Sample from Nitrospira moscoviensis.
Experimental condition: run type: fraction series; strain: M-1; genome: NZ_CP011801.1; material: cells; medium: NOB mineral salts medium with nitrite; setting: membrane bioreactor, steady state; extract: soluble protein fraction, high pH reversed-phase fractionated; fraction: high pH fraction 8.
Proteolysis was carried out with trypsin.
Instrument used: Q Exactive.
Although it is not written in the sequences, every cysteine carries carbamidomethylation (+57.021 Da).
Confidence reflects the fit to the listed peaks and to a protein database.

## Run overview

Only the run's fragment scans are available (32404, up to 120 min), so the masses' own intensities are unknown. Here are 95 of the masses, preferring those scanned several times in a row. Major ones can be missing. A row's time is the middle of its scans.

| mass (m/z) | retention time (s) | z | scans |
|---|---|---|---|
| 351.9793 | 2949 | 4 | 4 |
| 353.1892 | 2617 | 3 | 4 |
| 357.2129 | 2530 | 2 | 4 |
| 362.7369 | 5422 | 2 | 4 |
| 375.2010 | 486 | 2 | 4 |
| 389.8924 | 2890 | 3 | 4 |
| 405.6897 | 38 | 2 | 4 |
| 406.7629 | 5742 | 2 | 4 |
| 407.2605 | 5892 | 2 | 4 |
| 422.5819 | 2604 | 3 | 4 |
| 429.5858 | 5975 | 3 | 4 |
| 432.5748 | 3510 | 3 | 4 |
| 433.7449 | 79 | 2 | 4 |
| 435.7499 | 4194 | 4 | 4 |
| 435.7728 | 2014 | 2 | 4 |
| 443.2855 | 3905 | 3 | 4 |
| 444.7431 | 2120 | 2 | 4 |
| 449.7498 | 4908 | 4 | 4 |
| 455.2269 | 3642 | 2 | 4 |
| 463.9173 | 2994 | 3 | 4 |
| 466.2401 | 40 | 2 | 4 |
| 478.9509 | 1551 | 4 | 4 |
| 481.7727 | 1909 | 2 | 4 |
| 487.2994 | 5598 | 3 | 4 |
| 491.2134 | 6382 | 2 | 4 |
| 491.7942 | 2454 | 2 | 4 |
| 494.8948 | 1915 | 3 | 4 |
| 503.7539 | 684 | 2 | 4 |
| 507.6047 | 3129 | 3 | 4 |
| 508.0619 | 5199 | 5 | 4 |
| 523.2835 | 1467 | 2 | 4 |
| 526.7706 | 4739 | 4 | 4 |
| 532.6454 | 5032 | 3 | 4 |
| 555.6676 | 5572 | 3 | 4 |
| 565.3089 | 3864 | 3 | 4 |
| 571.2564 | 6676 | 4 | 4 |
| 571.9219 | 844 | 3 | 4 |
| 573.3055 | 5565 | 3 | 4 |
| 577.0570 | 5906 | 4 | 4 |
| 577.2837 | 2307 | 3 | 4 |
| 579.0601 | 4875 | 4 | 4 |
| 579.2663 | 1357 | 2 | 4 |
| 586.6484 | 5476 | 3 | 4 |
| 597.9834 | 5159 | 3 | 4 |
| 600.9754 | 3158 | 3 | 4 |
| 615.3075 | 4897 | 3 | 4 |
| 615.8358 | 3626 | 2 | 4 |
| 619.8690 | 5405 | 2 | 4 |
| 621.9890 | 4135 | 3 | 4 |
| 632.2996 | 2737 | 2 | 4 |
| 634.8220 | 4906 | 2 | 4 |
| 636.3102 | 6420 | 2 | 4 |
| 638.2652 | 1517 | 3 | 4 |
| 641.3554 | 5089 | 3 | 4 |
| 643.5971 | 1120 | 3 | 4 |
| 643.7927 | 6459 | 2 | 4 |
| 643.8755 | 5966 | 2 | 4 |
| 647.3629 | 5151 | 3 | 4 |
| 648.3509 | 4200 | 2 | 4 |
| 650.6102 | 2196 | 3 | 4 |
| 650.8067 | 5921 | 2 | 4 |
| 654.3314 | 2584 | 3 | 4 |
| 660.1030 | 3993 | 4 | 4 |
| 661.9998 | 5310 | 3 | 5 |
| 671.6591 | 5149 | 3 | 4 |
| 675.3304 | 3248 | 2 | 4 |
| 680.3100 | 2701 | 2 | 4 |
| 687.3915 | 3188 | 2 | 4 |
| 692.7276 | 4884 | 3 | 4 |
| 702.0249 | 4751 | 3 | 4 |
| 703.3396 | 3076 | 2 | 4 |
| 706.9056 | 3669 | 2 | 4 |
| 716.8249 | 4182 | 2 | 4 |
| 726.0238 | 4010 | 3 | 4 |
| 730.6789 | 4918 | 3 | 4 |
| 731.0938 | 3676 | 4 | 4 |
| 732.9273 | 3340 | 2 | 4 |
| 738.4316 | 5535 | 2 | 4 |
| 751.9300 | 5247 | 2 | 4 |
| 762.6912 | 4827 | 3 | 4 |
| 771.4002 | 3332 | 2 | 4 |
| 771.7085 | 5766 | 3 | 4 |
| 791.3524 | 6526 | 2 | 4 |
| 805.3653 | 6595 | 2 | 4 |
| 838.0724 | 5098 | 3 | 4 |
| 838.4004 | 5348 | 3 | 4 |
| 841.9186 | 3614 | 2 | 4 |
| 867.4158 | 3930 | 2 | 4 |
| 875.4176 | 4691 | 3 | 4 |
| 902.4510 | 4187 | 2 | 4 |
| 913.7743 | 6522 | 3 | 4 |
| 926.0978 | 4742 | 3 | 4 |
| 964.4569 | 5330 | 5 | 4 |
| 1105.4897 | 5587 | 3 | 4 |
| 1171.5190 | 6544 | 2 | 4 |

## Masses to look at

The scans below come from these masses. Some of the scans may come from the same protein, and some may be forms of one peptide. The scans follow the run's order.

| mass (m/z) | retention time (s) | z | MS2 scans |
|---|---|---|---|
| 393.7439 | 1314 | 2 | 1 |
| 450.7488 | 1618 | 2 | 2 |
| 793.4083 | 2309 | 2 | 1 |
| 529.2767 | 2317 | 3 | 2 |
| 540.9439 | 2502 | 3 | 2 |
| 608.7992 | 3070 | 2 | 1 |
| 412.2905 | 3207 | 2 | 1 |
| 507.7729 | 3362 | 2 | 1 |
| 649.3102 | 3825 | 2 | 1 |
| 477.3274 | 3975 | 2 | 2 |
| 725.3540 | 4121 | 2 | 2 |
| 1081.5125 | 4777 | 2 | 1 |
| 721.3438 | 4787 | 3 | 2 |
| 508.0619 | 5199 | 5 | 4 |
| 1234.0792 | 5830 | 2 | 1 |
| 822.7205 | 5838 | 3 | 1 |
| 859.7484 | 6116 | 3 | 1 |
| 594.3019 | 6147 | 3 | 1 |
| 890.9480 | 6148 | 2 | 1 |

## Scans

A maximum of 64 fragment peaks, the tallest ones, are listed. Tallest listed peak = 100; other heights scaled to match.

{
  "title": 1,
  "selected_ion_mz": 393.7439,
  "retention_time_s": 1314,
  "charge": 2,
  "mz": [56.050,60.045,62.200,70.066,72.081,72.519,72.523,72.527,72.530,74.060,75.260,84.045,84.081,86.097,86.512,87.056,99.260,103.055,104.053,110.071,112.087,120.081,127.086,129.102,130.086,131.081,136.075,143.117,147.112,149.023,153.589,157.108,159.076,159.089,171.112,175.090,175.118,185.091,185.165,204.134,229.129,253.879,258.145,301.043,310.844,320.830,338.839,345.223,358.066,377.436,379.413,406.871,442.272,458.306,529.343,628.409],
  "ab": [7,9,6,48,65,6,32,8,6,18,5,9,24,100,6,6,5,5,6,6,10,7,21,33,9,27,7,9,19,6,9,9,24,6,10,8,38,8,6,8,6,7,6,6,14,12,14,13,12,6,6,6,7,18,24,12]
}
Peak labels:
- 175.118: y1 +R
- 345.223: y3 +VA
- 458.306: y4 +L
- 529.343: y5 +A
- 628.409: y6 +V
- 159.076: b2 +SA
- 258.145: b3 +V
- 157.108: y1-H2O
- 229.129: y2-NH3
- 60.045: a1
- 131.081: a2
- 143.117: internal-AV-CO
- 171.112: internal-AV
- 72.081: immonium V
- 86.097: immonium L/I
- 112.087: immonium R-NH3
Candidates, best first:
- SAVALVAR	confident
Protein: CRISPR-associated protein, Cas6-related (cas6, A0A0K2GAP6)

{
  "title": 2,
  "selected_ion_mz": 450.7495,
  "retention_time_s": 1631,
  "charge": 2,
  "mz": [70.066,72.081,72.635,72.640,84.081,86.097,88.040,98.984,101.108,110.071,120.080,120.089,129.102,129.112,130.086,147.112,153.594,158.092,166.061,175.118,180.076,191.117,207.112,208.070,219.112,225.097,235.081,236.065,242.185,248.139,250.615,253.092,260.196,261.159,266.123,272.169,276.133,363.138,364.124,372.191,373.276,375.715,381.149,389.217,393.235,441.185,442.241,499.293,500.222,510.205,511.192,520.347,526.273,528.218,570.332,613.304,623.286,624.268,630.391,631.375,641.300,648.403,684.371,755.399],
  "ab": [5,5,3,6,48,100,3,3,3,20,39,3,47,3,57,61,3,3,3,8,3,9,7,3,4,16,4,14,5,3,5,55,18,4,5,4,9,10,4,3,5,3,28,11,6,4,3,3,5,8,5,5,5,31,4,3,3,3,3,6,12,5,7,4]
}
Peak labels:
- 147.112: y1 +K
- 260.196: y2 +L
- 373.276: y3 +L
- 520.347: y4 +F
- 648.403: y5 +Q
- 393.235: y6++ +H
- 253.092: b2 +DH
- 381.149: b3 +Q
- 528.218: b4 +F
- 641.300: b5 +L
- 129.102: y1-H2O
- 130.086: y1-NH3
- 242.185: y2-H2O
- 631.375: y5-NH3
- 235.081: b2-H2O
- 363.138: b3-H2O
- 364.124: b3-NH3
- 510.205: b4-H2O
- 511.192: b4-NH3
- 623.286: b5-H2O
- 624.268: b5-NH3
- 88.040: a1
- 225.097: a2
- 500.222: a4
- 613.304: a5
- 248.139: internal-QF-CO
- 261.159: internal-FL
- 266.123: internal-HQ
- 276.133: internal-QF
- 389.217: internal-QFL
- 526.273: internal-HQFL
- 84.081: immonium K-NH3
- 86.097: immonium L/I
- 101.108: immonium K
- 110.071: immonium H
- 120.080: immonium F
Candidates, best first:
- DHQFLLK	confident
Protein: Glutamine synthetase (glnA, A0A0K2G9R8)

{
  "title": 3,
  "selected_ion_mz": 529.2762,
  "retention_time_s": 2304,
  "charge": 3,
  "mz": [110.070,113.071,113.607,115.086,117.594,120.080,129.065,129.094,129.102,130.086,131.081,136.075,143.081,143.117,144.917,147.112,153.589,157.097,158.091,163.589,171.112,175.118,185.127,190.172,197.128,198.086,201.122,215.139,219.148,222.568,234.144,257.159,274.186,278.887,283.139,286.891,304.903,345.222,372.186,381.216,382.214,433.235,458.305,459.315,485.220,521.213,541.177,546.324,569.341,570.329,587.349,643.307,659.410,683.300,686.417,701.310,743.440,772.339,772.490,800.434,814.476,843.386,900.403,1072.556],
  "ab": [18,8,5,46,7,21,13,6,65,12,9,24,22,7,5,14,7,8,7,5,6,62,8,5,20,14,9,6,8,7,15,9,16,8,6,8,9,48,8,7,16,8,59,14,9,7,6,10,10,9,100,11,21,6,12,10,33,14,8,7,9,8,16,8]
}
Peak labels:
- 175.118: y1 +R
- 274.186: y2 +V
- 345.222: y3 +A
- 458.305: y4 +I
- 587.349: y5 +E
- 686.417: y6 +V
- 743.440: y7 +G
- 814.476: y8 +A
- 1072.556: y10 +EE
- 143.081: b2 +AA
- 643.307: b7
- 772.339: b8 +E
- 843.386: b9 +A
- 900.403: b10 +G
- 158.091: y1-NH3
- 257.159: y2-NH3
- 569.341: y5-H2O
- 570.329: y5-NH3
- 115.086: a2
- 129.065: internal-AG
- 129.102: internal-GV-CO
- 143.117: internal-AV-CO
- 157.097: internal-GV
- 171.112: internal-AV
- 185.127: internal-IA
- 372.186: internal-AGDK
Candidates, best first:
- AAGDKAEEAGVEIAVR	confident
Protein: Methylenetetrahydrofolate reductase (metF, A0A0K2G846)

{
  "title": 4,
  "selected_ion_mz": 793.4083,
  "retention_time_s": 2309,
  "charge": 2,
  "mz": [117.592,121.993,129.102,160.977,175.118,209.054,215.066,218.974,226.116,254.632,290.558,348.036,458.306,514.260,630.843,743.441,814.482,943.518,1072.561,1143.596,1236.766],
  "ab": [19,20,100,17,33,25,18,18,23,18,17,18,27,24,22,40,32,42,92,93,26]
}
The same neutral mass as scan 3, in a different charge state and at about the same time. Shared peaks include that scan's y1, y4, y7, y8 and y10.
Peak labels:
- 175.118: y1 +R
- 458.306: y4 +IAV
- 743.441: y7 +GVE
- 814.482: y8 +A
- 943.518: y9 +E
- 1072.561: y10 +E
- 1143.596: y11 +A
- 514.260: b6
Candidates, best first:
- AAGDKAEEAGVEIAVR	probable
Protein: Methylenetetrahydrofolate reductase (metF, A0A0K2G846)

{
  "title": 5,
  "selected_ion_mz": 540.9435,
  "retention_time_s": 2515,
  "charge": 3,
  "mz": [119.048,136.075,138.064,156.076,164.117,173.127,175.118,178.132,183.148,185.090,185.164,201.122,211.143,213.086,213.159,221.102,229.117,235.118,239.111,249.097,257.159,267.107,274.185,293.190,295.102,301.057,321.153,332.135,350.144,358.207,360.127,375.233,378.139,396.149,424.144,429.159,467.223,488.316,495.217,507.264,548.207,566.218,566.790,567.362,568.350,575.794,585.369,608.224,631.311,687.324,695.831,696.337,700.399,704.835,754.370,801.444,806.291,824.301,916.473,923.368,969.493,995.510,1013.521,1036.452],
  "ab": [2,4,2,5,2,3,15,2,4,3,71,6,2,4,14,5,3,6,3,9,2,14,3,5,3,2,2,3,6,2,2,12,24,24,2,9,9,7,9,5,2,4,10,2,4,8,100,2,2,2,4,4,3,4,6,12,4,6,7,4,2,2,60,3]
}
Peak labels:
- 175.118: y1 +R
- 274.185: y2 +V
- 375.233: y3 +T
- 488.316: y4 +L
- 585.369: y5 +P
- 293.190: y5++
- 700.399: y6 +D
- 801.444: y7 +T
- 916.473: y8 +D
- 1013.521: y9 +P
- 507.264: y9++
- 575.794: y10++ +H
- 704.835: y12++ +EE
- 754.370: y13++ +V
- 213.159: b2 +LV
- 1036.452: b9
- 257.159: y2-NH3
- 358.207: y3-NH3
- 567.362: y5-H2O
- 995.510: y9-H2O
- 566.790: y10-H2O++
- 631.311: y11-H2O++
- 695.831: y12-H2O++
- 185.164: a2
- 173.127: internal-TV-CO
- 183.148: internal-PL-CO
- 185.090: internal-PD-CO
- 201.122: internal-TV
- 211.143: internal-PL
- 213.086: internal-PD
- 229.117: internal-VE
- 235.118: internal-HP
- 239.111: internal-EH-CO
- 249.097: internal-EH-H2O
- 267.107: internal-EH
- 350.144: internal-HPD
- 378.139: internal-EEH-H2O
- 396.149: internal-EEH
- 429.159: internal-PDTD
- 495.217: internal-VEEH
- 696.337: y12-H2O++ isotope
Candidates, best first:
- LVEEHPDTDPLTVR	confident
Protein: Iron-sulfur cluster assembly protein IscX (iscX, A0A0K2GIC7)

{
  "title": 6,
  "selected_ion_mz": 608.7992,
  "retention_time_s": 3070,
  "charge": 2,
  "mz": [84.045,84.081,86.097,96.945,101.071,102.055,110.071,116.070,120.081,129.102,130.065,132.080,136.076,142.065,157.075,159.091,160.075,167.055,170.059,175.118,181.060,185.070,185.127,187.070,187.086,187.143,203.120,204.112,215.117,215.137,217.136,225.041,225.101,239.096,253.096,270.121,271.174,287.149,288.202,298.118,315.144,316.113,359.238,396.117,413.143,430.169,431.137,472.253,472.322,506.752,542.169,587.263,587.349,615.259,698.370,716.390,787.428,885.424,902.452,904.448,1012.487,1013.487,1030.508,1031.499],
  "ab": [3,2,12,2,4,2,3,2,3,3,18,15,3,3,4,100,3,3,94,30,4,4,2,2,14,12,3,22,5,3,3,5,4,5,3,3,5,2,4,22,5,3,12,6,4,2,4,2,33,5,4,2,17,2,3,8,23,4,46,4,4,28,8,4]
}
Peak labels:
- 175.118: y1 +R
- 288.202: y2 +I
- 359.238: y3 +A
- 472.322: y4 +I
- 587.349: y5 +D
- 716.390: y6 +E
- 787.428: y7 +A
- 902.452: y8 +D
- 1030.508: y9 +Q
- 315.144: b2 +WQ
- 430.169: b3 +D
- 271.174: y2-NH3
- 885.424: y8-NH3
- 1013.487: y9-NH3
- 506.752: y9-H2O++
- 298.118: b2-NH3
- 413.143: b3-NH3
- 287.149: a2
- 185.127: internal-IA
- 187.070: internal-DA
- 316.113: internal-DAE
- 431.137: internal-DAED
- 84.045: immonium E-H2O
- 86.097: immonium L/I
- 101.071: immonium Q
- 102.055: immonium E
- 159.091: immonium W
Candidates, best first:
- WQDAEDIAIR	confident
Protein: Iron-sulfur cluster assembly protein IscX (iscX, A0A0K2GIC7)

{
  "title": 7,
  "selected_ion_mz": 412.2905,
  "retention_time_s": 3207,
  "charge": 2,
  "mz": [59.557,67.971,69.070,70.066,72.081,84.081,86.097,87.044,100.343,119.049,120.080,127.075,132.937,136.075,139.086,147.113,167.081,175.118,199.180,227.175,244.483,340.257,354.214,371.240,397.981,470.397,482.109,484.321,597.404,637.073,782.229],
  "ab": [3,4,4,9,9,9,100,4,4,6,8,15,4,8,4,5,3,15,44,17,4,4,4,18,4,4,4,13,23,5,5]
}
Peak labels:
- 175.118: y1 +R
- 371.240: y3 +PV
- 484.321: y4 +L
- 597.404: y5 +I
- 227.175: b2 +LL
- 340.257: b3 +I
- 354.214: y3-NH3
- 199.180: a2
- 70.066: immonium P
- 72.081: immonium V
- 86.097: immonium L/I
Candidates, best first:
- LLILPVR	confident
Protein: Putative hydrogenase maturation protease (A0A088NNR2)

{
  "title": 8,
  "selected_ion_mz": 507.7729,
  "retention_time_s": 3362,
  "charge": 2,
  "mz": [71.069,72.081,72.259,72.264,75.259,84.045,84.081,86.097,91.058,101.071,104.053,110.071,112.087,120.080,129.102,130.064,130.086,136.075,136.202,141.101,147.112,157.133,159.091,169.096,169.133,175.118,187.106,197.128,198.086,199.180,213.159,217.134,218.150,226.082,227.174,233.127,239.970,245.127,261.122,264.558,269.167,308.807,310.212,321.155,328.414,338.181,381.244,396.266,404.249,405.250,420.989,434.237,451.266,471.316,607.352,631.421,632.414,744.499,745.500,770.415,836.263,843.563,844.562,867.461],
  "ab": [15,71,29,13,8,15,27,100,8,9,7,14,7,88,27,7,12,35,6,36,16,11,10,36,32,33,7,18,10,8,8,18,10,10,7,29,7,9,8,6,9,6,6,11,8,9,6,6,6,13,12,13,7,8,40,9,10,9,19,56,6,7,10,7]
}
Peak labels:
- 175.118: y1 +R
- 338.181: y2 +Y
- 451.266: y3 +I
- 607.352: y5 +GV
- 770.415: y6 +Y
- 867.461: y7 +P
- 434.237: y7++
- 245.127: b2 +FP
- 321.155: y2-NH3
- 217.134: a2
- 213.159: internal-VI
- 233.127: internal-PY-CO
- 261.122: internal-PY
- 72.081: immonium V
- 86.097: immonium L/I
- 112.087: immonium R-NH3
- 120.080: immonium F
- 136.075: immonium Y
Candidates, best first:
- FPYGVIYR	confident
Protein: Plasmid stabilization system protein (NITMOv2_1885, A0A0K2GBH6)

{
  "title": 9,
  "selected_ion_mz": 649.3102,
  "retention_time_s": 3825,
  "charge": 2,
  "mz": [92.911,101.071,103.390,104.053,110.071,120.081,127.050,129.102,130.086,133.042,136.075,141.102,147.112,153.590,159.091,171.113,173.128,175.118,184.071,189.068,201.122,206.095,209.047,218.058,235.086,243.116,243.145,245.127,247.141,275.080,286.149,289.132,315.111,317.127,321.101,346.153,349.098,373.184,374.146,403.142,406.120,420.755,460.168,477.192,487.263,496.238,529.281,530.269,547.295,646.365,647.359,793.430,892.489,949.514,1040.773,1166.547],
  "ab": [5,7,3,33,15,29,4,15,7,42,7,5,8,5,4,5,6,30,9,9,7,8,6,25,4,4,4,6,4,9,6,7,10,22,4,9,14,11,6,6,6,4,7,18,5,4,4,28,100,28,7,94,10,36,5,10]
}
Peak labels:
- 175.118: y1 +R
- 547.295: y4 +PFQ
- 646.365: y5 +V
- 793.430: y6 +F
- 949.514: y8 +GV
- 189.068: b2 +MG
- 349.098: b3 +C
- 406.120: b4 +G
- 286.149: y2-NH3
- 529.281: y4-H2O
- 530.269: y4-NH3
- 321.101: a3
- 218.058: internal-GC
- 245.127: internal-PF
- 247.141: internal-VF
- 275.080: internal-GCG
- 317.127: internal-CGV
- 373.184: internal-PFQ
- 374.146: internal-GCGV
- 101.071: immonium Q
- 104.053: immonium M
- 120.081: immonium F
- 133.042: immonium C(cam)
Candidates, best first:
- MGCGVFVPFQR	confident
Protein: CRISPR-associated protein, Cas6-related (cas6, A0A0K2GAP6)

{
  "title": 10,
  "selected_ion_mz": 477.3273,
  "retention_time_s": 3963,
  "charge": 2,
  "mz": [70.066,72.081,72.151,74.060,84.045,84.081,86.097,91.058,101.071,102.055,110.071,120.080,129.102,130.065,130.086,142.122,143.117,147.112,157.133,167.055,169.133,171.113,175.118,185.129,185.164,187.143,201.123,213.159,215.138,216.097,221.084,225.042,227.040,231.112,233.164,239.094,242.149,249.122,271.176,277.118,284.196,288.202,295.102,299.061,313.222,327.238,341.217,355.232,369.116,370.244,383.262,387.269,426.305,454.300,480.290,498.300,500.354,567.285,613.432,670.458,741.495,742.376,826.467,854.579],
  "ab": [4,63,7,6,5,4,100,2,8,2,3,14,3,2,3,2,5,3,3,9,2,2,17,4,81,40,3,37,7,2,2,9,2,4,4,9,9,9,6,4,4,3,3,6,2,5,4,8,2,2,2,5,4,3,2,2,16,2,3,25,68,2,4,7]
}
Peak labels:
- 175.118: y1 +R
- 288.202: y2 +L
- 387.269: y3 +V
- 500.354: y4 +L
- 613.432: y5 +I
- 670.458: y6 +G
- 741.495: y7 +A
- 854.579: y8 +L
- 213.159: b2 +VL
- 284.196: b3 +A
- 341.217: b4 +G
- 454.300: b5 +I
- 271.176: y2-NH3
- 370.244: y3-NH3
- 185.164: a2
- 313.222: a4
- 426.305: a5
- 143.117: internal-GI-CO
- 157.133: internal-LA-CO
- 171.113: internal-GI
- 185.129: internal-LA
- 242.149: internal-LAG
- 355.232: internal-LAGI
- 383.262: internal-GILV
- 72.081: immonium V
- 86.097: immonium L/I
Candidates, best first:
- VLAGILVLR	confident
Protein: Methylenetetrahydrofolate reductase (metF, A0A0K2G846)

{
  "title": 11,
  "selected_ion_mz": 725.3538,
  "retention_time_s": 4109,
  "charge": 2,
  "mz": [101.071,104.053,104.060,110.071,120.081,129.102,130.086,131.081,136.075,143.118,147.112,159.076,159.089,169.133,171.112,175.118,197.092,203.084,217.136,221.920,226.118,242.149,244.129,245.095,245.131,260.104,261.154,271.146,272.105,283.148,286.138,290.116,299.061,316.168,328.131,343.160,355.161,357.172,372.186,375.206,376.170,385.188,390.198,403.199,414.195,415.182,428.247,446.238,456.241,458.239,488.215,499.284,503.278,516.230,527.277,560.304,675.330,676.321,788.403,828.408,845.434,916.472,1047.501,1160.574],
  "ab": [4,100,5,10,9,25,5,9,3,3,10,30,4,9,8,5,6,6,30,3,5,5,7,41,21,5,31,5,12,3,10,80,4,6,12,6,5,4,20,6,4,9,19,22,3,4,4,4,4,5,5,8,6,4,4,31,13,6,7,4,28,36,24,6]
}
Peak labels:
- 147.112: y1 +K
- 261.154: y2 +N
- 390.198: y3 +E
- 503.278: y4 +I
- 560.304: y5 +G
- 675.330: y6 +D
- 788.403: y7 +L
- 845.434: y8 +G
- 916.472: y9 +A
- 1047.501: y10 +M
- 159.076: b2 +SA
- 290.116: b3 +M
- 403.199: b4 +L
- 129.102: y1-H2O
- 130.086: y1-NH3
- 244.129: y2-NH3
- 372.186: y3-H2O
- 828.408: y8-NH3
- 272.105: b3-H2O
- 385.188: b4-H2O
- 516.230: b5-H2O
- 131.081: a2
- 375.206: a4
- 143.118: internal-GL-CO
- 171.112: internal-GL
- 203.084: internal-AM
- 217.136: internal-ML-CO
- 242.149: internal-AGL
- 245.131: internal-ML
- 260.104: internal-MAG
- 286.138: internal-GLD
- 316.168: internal-AML
- 343.160: internal-GLDG
- 376.170: internal-MLM
- 414.195: internal-GIEN
- 415.182: internal-DGIE
- 104.053: immonium M
Candidates, best first:
- SAMLMAGLDGIENK	confident
Protein: Glutamine synthetase (glnA, A0A0K2G9R8)

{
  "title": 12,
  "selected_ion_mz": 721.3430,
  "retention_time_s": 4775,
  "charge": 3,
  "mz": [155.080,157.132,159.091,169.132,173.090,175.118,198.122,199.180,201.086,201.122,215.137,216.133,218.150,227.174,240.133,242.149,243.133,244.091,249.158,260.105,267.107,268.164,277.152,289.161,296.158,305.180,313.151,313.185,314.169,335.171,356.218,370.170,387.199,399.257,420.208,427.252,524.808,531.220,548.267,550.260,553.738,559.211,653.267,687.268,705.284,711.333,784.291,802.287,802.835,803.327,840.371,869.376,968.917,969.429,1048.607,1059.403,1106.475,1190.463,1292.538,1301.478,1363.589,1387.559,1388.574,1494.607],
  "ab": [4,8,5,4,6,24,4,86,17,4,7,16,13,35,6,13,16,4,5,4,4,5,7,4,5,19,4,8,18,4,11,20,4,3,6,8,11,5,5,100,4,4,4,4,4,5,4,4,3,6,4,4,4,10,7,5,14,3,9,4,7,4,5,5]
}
Peak labels:
- 218.150: y2 +KA
- 305.180: y3 +S
- 420.208: y4 +D
- 548.267: y5 +Q
- 711.333: y6 +Y
- 840.371: y7 +E
- 969.429: y8 +E
- 1106.475: y9 +H
- 553.738: y9++
- 1292.538: y10 +W
- 1363.589: y11 +A
- 1494.607: y12 +M
- 227.174: b2 +IL
- 356.218: b3 +E
- 427.252: b4 +A
- 201.122: y2-NH3
- 802.835: y13-H2O++
- 803.327: y13-NH3++
- 199.180: a2
- 399.257: a4
- 296.158: internal-LEA-H2O
- 313.185: internal-AIQ
- 314.169: internal-LEA
- 559.211: internal-HEEY
- 159.091: immonium W
Candidates, best first:
- ILEAIQMAWHEEYQDSKA	confident
Protein: Iron-sulfur cluster assembly protein IscX (iscX, A0A0K2GIC7)

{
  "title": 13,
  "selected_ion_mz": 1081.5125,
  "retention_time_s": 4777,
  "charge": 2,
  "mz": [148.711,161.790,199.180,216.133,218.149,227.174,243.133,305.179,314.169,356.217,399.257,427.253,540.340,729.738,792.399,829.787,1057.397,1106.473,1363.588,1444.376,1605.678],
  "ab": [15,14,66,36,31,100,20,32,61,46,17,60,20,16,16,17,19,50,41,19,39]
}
Same neutral mass as scan 12, in a different charge state and at about the same time. The peaks in common include that scan's b2, b3, b4, y2, y3, y9 and y11.
Peak labels:
- 218.149: y2 +KA
- 305.179: y3 +S
- 1106.473: y9
- 1363.588: y11 +AW
- 227.174: b2 +IL
- 356.217: b3 +E
- 427.253: b4 +A
- 540.340: b5 +I
- 1605.678: y13-NH3
- 199.180: a2
- 399.257: a4
- 216.133: internal-SK
- 243.133: internal-LE
- 314.169: internal-LEA
Candidates, best first:
- ILEAIQMAWHEEYQDSKA	probable
Protein: Iron-sulfur cluster assembly protein IscX (iscX, A0A0K2GIC7)

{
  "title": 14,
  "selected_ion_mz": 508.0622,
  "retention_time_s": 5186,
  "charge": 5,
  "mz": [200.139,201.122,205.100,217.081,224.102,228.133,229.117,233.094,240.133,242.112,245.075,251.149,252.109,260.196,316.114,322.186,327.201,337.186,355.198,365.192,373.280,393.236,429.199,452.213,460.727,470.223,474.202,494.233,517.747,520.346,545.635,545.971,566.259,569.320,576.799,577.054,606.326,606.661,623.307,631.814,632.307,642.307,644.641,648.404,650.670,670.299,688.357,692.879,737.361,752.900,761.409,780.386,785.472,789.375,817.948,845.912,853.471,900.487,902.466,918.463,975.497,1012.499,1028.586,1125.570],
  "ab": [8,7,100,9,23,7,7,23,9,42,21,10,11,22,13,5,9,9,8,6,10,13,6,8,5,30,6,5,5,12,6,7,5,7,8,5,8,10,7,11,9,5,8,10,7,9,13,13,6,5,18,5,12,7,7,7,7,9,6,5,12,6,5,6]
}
Relative to scan 2, this peptide measures about 1635.79 Da heavier. Shared peaks include that scan's y2, y3, y4, y5 and y6++.
Peak labels:
- 260.196: y2 +LK
- 373.280: y3 +L
- 520.346: y4 +F
- 648.404: y5 +Q
- 785.472: y6 +H
- 393.236: y6++
- 900.487: y7 +D
- 1028.586: y8 +K
- 692.879: y11++ +NLE
- 761.409: y12++ +H
- 817.948: y13++ +L
- 545.635: y13+++
- 853.471: y14++ +A
- 569.320: y14+++
- 975.497: y16++ +DE
- 650.670: y16+++
- 688.357: y17+++ +L
- 233.094: b2 +TM
- 474.202: b5 +PGS
- 752.900: y12-NH3++
- 205.100: a2
- 200.139: internal-NL-CO
- 201.122: internal-SL
- 217.081: internal-DE-CO
- 224.102: internal-PGS-H2O
- 228.133: internal-NL
- 229.117: internal-LD
- 242.112: internal-PGS
- 245.075: internal-DE
- 251.149: internal-LH
- 252.109: internal-HN
- 316.114: internal-DEA
- 322.186: internal-ALH
- 355.198: internal-PGSL
- 365.192: internal-LHN
- 429.199: internal-LDEA
- 470.223: internal-PGSLD
- 494.233: internal-HNLE
- 545.971: y13+++ isotope
Candidates, best first:
- TMPGSLDEALHNLEKDHQFLLK	confident
Protein: Glutamine synthetase (glnA, A0A0K2G9R8)

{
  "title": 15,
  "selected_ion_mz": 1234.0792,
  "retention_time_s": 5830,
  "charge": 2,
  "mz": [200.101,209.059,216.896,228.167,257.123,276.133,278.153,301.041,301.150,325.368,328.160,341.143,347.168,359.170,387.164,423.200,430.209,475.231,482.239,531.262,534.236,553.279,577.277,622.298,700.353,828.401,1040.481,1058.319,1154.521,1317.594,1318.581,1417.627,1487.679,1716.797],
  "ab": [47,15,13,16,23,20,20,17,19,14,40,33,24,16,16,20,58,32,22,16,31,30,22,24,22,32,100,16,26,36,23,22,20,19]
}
Peak labels:
- 278.153: y2 +MK
- 482.239: y4 +GF
- 553.279: y5 +A
- 700.353: y6 +F
- 828.401: y7 +Q
- 1040.481: y9 +PD
- 1154.521: y10 +N
- 1317.594: y11 +Y
- 1487.679: y13 +AV
- 1716.797: y15 +TQ
- 200.101: b3 +AGA
- 328.160: b4 +Q
- 475.231: b5 +F
- 622.298: b6 +F
- 257.123: internal-GAQ
- 276.133: internal-QF
- 301.150: internal-TQA
- 341.143: internal-PDQ
- 347.168: internal-AQF
- 423.200: internal-QFF
Candidates, best first:
- AGAQFFQTQAVYNPDQFAGFMK with an M+1 precursor	confident
Protein: Methylenetetrahydrofolate reductase (metF, A0A0K2G846)

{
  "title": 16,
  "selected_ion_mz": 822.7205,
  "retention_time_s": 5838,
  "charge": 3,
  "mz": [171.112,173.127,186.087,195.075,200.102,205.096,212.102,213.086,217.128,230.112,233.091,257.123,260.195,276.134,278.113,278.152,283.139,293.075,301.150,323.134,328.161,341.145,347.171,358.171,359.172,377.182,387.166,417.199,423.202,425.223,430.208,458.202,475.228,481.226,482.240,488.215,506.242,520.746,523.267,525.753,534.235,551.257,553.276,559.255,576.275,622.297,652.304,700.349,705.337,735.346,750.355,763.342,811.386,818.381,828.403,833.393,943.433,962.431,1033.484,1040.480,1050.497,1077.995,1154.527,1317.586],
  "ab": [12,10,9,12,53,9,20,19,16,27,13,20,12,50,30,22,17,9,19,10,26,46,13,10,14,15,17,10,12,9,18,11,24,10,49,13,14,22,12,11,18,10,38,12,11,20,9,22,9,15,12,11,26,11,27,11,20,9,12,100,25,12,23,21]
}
Peak labels:
- 278.152: y2 +MK
- 425.223: y3 +F
- 482.240: y4 +G
- 553.276: y5 +A
- 700.349: y6 +F
- 828.403: y7 +Q
- 943.433: y8 +D
- 1040.480: y9 +P
- 520.746: y9++
- 1154.527: y10 +N
- 1317.586: y11 +Y
- 200.102: b3 +AGA
- 328.161: b4 +Q
- 475.228: b5 +F
- 622.297: b6 +F
- 750.355: b7 +Q
- 1050.497: b10 +TQA
- 811.386: y7-NH3
- 735.346: y13-H2O++
- 458.202: b5-NH3
- 833.393: b8-H2O
- 962.431: b9-NH3
- 1033.484: b10-NH3
- 171.112: internal-AV
- 205.096: internal-GF
- 212.102: internal-NP
- 213.086: internal-PD
- 230.112: internal-QT
- 257.123: internal-GAQ
- 276.134: internal-QF
- 278.113: internal-YN
- 283.139: internal-TQA-H2O
- 301.150: internal-TQA
- 341.145: internal-PDQ
- 347.171: internal-AQF
- 358.171: internal-QTQ
- 359.172: internal-FQT-H2O
- 377.182: internal-FQT
- 423.202: internal-QFF
- 488.215: internal-PDQF
- 551.257: internal-QFFQ
Candidates, best first:
- AGAQFFQTQAVYNPDQFAGFMK	confident
Protein: Methylenetetrahydrofolate reductase (metF, A0A0K2G846)

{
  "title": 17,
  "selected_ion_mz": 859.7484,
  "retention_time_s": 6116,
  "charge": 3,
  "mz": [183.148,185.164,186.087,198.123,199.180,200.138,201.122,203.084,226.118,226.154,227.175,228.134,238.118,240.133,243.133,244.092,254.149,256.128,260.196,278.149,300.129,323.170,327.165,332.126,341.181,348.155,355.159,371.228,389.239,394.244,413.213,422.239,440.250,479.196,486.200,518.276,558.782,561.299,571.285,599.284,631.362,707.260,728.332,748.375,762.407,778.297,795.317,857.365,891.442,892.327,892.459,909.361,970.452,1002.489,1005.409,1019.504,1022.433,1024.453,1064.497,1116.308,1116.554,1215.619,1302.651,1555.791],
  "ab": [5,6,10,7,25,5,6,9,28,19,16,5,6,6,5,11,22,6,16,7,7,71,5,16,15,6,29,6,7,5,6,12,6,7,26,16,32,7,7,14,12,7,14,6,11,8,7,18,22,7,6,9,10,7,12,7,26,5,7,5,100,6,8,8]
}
Peak labels:
- 260.196: y2 +LK
- 389.239: y3 +E
- 518.276: y4 +E
- 631.362: y5 +I
- 762.407: y6 +M
- 891.442: y7 +E
- 1019.504: y8 +Q
- 1116.554: y9 +P
- 558.782: y9++
- 1215.619: y10 +V
- 1302.651: y11 +S
- 1555.791: y14 +PGV
- 203.084: b2 +MA
- 332.126: b3 +E
- 479.196: b4 +F
- 795.317: b7 +MNA
- 909.361: b8 +N
- 1022.433: b9 +I
- 371.228: y3-H2O
- 1002.489: y8-NH3
- 707.260: b6-NH3
- 778.297: b7-NH3
- 892.327: b8-NH3
- 1005.409: b9-NH3
- 186.087: internal-NA
- 198.123: internal-PQ-CO
- 200.138: internal-NI-CO
- 226.118: internal-PQ
- 228.134: internal-NI
- 243.133: internal-IE
- 254.149: internal-PGV
- 300.129: internal-NAN
- 341.181: internal-PGVS
- 348.155: internal-AEF
- 355.159: internal-PQE
- 413.213: internal-NANI
- 440.250: internal-PGVSV
- 486.200: internal-PQEM
- 599.284: internal-PQEMI
Candidates, best first:
- MAEFMNANIPGVSVPQEMIEELK	confident
Protein: Methylenetetrahydrofolate reductase (metF, A0A0K2G846)

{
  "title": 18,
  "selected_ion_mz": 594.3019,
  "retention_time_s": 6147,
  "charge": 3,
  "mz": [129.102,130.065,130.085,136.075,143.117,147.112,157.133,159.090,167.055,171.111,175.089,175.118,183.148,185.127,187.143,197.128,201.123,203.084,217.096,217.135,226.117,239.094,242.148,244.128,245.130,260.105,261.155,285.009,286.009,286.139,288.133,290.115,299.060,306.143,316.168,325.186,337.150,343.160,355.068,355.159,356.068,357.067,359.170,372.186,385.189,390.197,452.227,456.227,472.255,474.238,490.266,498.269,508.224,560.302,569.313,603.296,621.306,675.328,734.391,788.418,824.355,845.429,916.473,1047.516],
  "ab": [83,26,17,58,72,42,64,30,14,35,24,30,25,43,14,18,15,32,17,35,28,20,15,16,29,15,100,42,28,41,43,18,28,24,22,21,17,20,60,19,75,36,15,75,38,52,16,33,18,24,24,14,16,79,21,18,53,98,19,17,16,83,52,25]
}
Against scan 11, this peptide measures about 331.19 Da heavier. Shared peaks include scan 11's y2, y3, y5, y6, y7, y8, y9 and y10. Shifted by that mass: scan 11's b2 to 490.266 (b5 here), b3 to 621.306 (b6 here), b4 to 734.391 (b7 here).
Peak labels:
- 147.112: y1 +K
- 261.155: y2 +N
- 390.197: y3 +E
- 560.302: y5 +GI
- 675.328: y6 +D
- 788.418: y7 +L
- 845.429: y8 +G
- 916.473: y9 +A
- 1047.516: y10 +M
- 185.127: b2 +LA
- 490.266: b5 +FSA
- 621.306: b6 +M
- 734.391: b7 +L
- 129.102: y1-H2O
- 130.085: y1-NH3
- 244.128: y2-NH3
- 372.186: y3-H2O
- 472.255: b5-H2O
- 603.296: b6-H2O
- 157.133: a2
- 143.117: internal-GL-CO
- 171.111: internal-GL
- 175.089: internal-AM-CO
- 203.084: internal-AM
- 217.135: internal-ML-CO
- 242.148: internal-AGL
- 245.130: internal-ML
- 260.105: internal-MAG
- 286.139: internal-GLD
- 288.133: internal-AFS-H2O
- 290.115: internal-SAM
- 306.143: internal-AFS
- 316.168: internal-AML
- 343.160: internal-GLDG
Candidates, best first:
- LAFSAMLMAGLDGIENK	confident
Protein: Glutamine synthetase (glnA, A0A0K2G9R8)

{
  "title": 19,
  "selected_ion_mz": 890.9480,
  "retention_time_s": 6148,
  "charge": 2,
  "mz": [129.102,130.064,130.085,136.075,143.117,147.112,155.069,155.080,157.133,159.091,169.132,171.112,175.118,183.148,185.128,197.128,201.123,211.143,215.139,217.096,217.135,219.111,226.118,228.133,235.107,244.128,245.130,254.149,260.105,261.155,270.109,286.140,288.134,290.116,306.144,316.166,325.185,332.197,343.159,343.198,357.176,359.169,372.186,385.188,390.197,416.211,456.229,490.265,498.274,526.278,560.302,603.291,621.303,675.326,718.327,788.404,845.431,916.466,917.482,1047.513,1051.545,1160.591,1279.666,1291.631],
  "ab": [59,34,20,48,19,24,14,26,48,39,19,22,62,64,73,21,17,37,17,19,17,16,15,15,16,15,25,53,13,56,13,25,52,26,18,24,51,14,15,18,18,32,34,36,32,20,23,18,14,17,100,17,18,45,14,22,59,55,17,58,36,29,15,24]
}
The same neutral mass as scan 18, in a different charge state and at about the same time. Shared peaks include that scan's y2, y3, y5, y6, y7, y8, y9 and y10.
Peak labels:
- 147.112: y1 +K
- 261.155: y2 +N
- 390.197: y3 +E
- 560.302: y5 +GI
- 675.326: y6 +D
- 788.404: y7 +L
- 845.431: y8 +G
- 916.466: y9 +A
- 1047.513: y10 +M
- 1160.591: y11 +L
- 1291.631: y12 +M
- 185.128: b2 +LA
- 332.197: b3 +F
- 490.265: b5 +SA
- 621.303: b6 +M
- 129.102: y1-H2O
- 130.085: y1-NH3
- 244.128: y2-NH3
- 372.186: y3-H2O
- 603.291: b6-H2O
- 157.133: a2
- 260.105: internal-MAG
- 286.140: internal-GLD
- 288.134: internal-AFS-H2O
- 290.116: internal-SAM
- 306.144: internal-AFS
- 316.166: internal-AML
- 343.159: internal-GLDG
- 357.176: internal-IEN
Candidates, best first:
- LAFSAMLMAGLDGIENK	confident
Protein: Glutamine synthetase (glnA, A0A0K2G9R8)

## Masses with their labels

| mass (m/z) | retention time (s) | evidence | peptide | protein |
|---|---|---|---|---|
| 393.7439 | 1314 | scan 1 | SAVALVAR | cas6 |
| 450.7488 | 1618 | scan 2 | DHQFLLK | glnA |
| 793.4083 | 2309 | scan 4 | AAGDKAEEAGVEIAVR | metF |
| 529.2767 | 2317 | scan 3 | AAGDKAEEAGVEIAVR | metF |
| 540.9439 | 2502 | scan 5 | LVEEHPDTDPLTVR | iscX |
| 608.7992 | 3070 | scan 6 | WQDAEDIAIR | iscX |
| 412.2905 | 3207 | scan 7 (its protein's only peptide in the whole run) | LLILPVR | Putative hydrogenase maturation protease (A0A088NNR2) (rests on one peptide) |
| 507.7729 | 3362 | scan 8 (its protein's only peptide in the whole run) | FPYGVIYR | Plasmid stabilization system protein (A0A0K2GBH6) (rests on one peptide) |
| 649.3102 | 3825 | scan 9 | MGCGVFVPFQR | cas6 |
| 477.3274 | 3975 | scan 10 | VLAGILVLR | metF |
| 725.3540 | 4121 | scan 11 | SAMLMAGLDGIENK | glnA |
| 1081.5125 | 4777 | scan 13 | ILEAIQMAWHEEYQDSKA | iscX |
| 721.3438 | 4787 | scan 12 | ILEAIQMAWHEEYQDSKA | iscX |
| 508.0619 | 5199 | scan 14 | TMPGSLDEALHNLEKDHQFLLK | glnA |
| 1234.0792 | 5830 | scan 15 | AGAQFFQTQAVYNPDQFAGFMK with an M+1 precursor | metF |
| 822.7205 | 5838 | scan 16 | AGAQFFQTQAVYNPDQFAGFMK | metF |
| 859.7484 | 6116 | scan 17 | MAEFMNANIPGVSVPQEMIEELK | metF |
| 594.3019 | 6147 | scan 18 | LAFSAMLMAGLDGIENK | glnA |
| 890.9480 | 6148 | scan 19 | LAFSAMLMAGLDGIENK | glnA |

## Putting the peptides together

- Scans 1 and 9: 2 peptides of CRISPR-associated protein, Cas6-related (cas6, A0A0K2GAP6). These scans cover residues 102-109 and 183-193 of its 197 residues.
- Scans 2, 11, 14, 18 and 19: 4 peptides of Glutamine synthetase (glnA, A0A0K2G9R8). These scans cover residues 369-385 and 409-430 of its 469 residues.
- Scans 3, 4, 10, 15, 16 and 17: 4 peptides of Methylenetetrahydrofolate reductase (metF, A0A0K2G846). These scans cover residues 183-204, 213-221 and 225-263 of its 296 residues.
- Scans 5, 6, 12 and 13: 3 peptides of Iron-sulfur cluster assembly protein IscX (iscX, A0A0K2GIC7). These scans cover residues 5-28 and 53-70 of its 70 residues.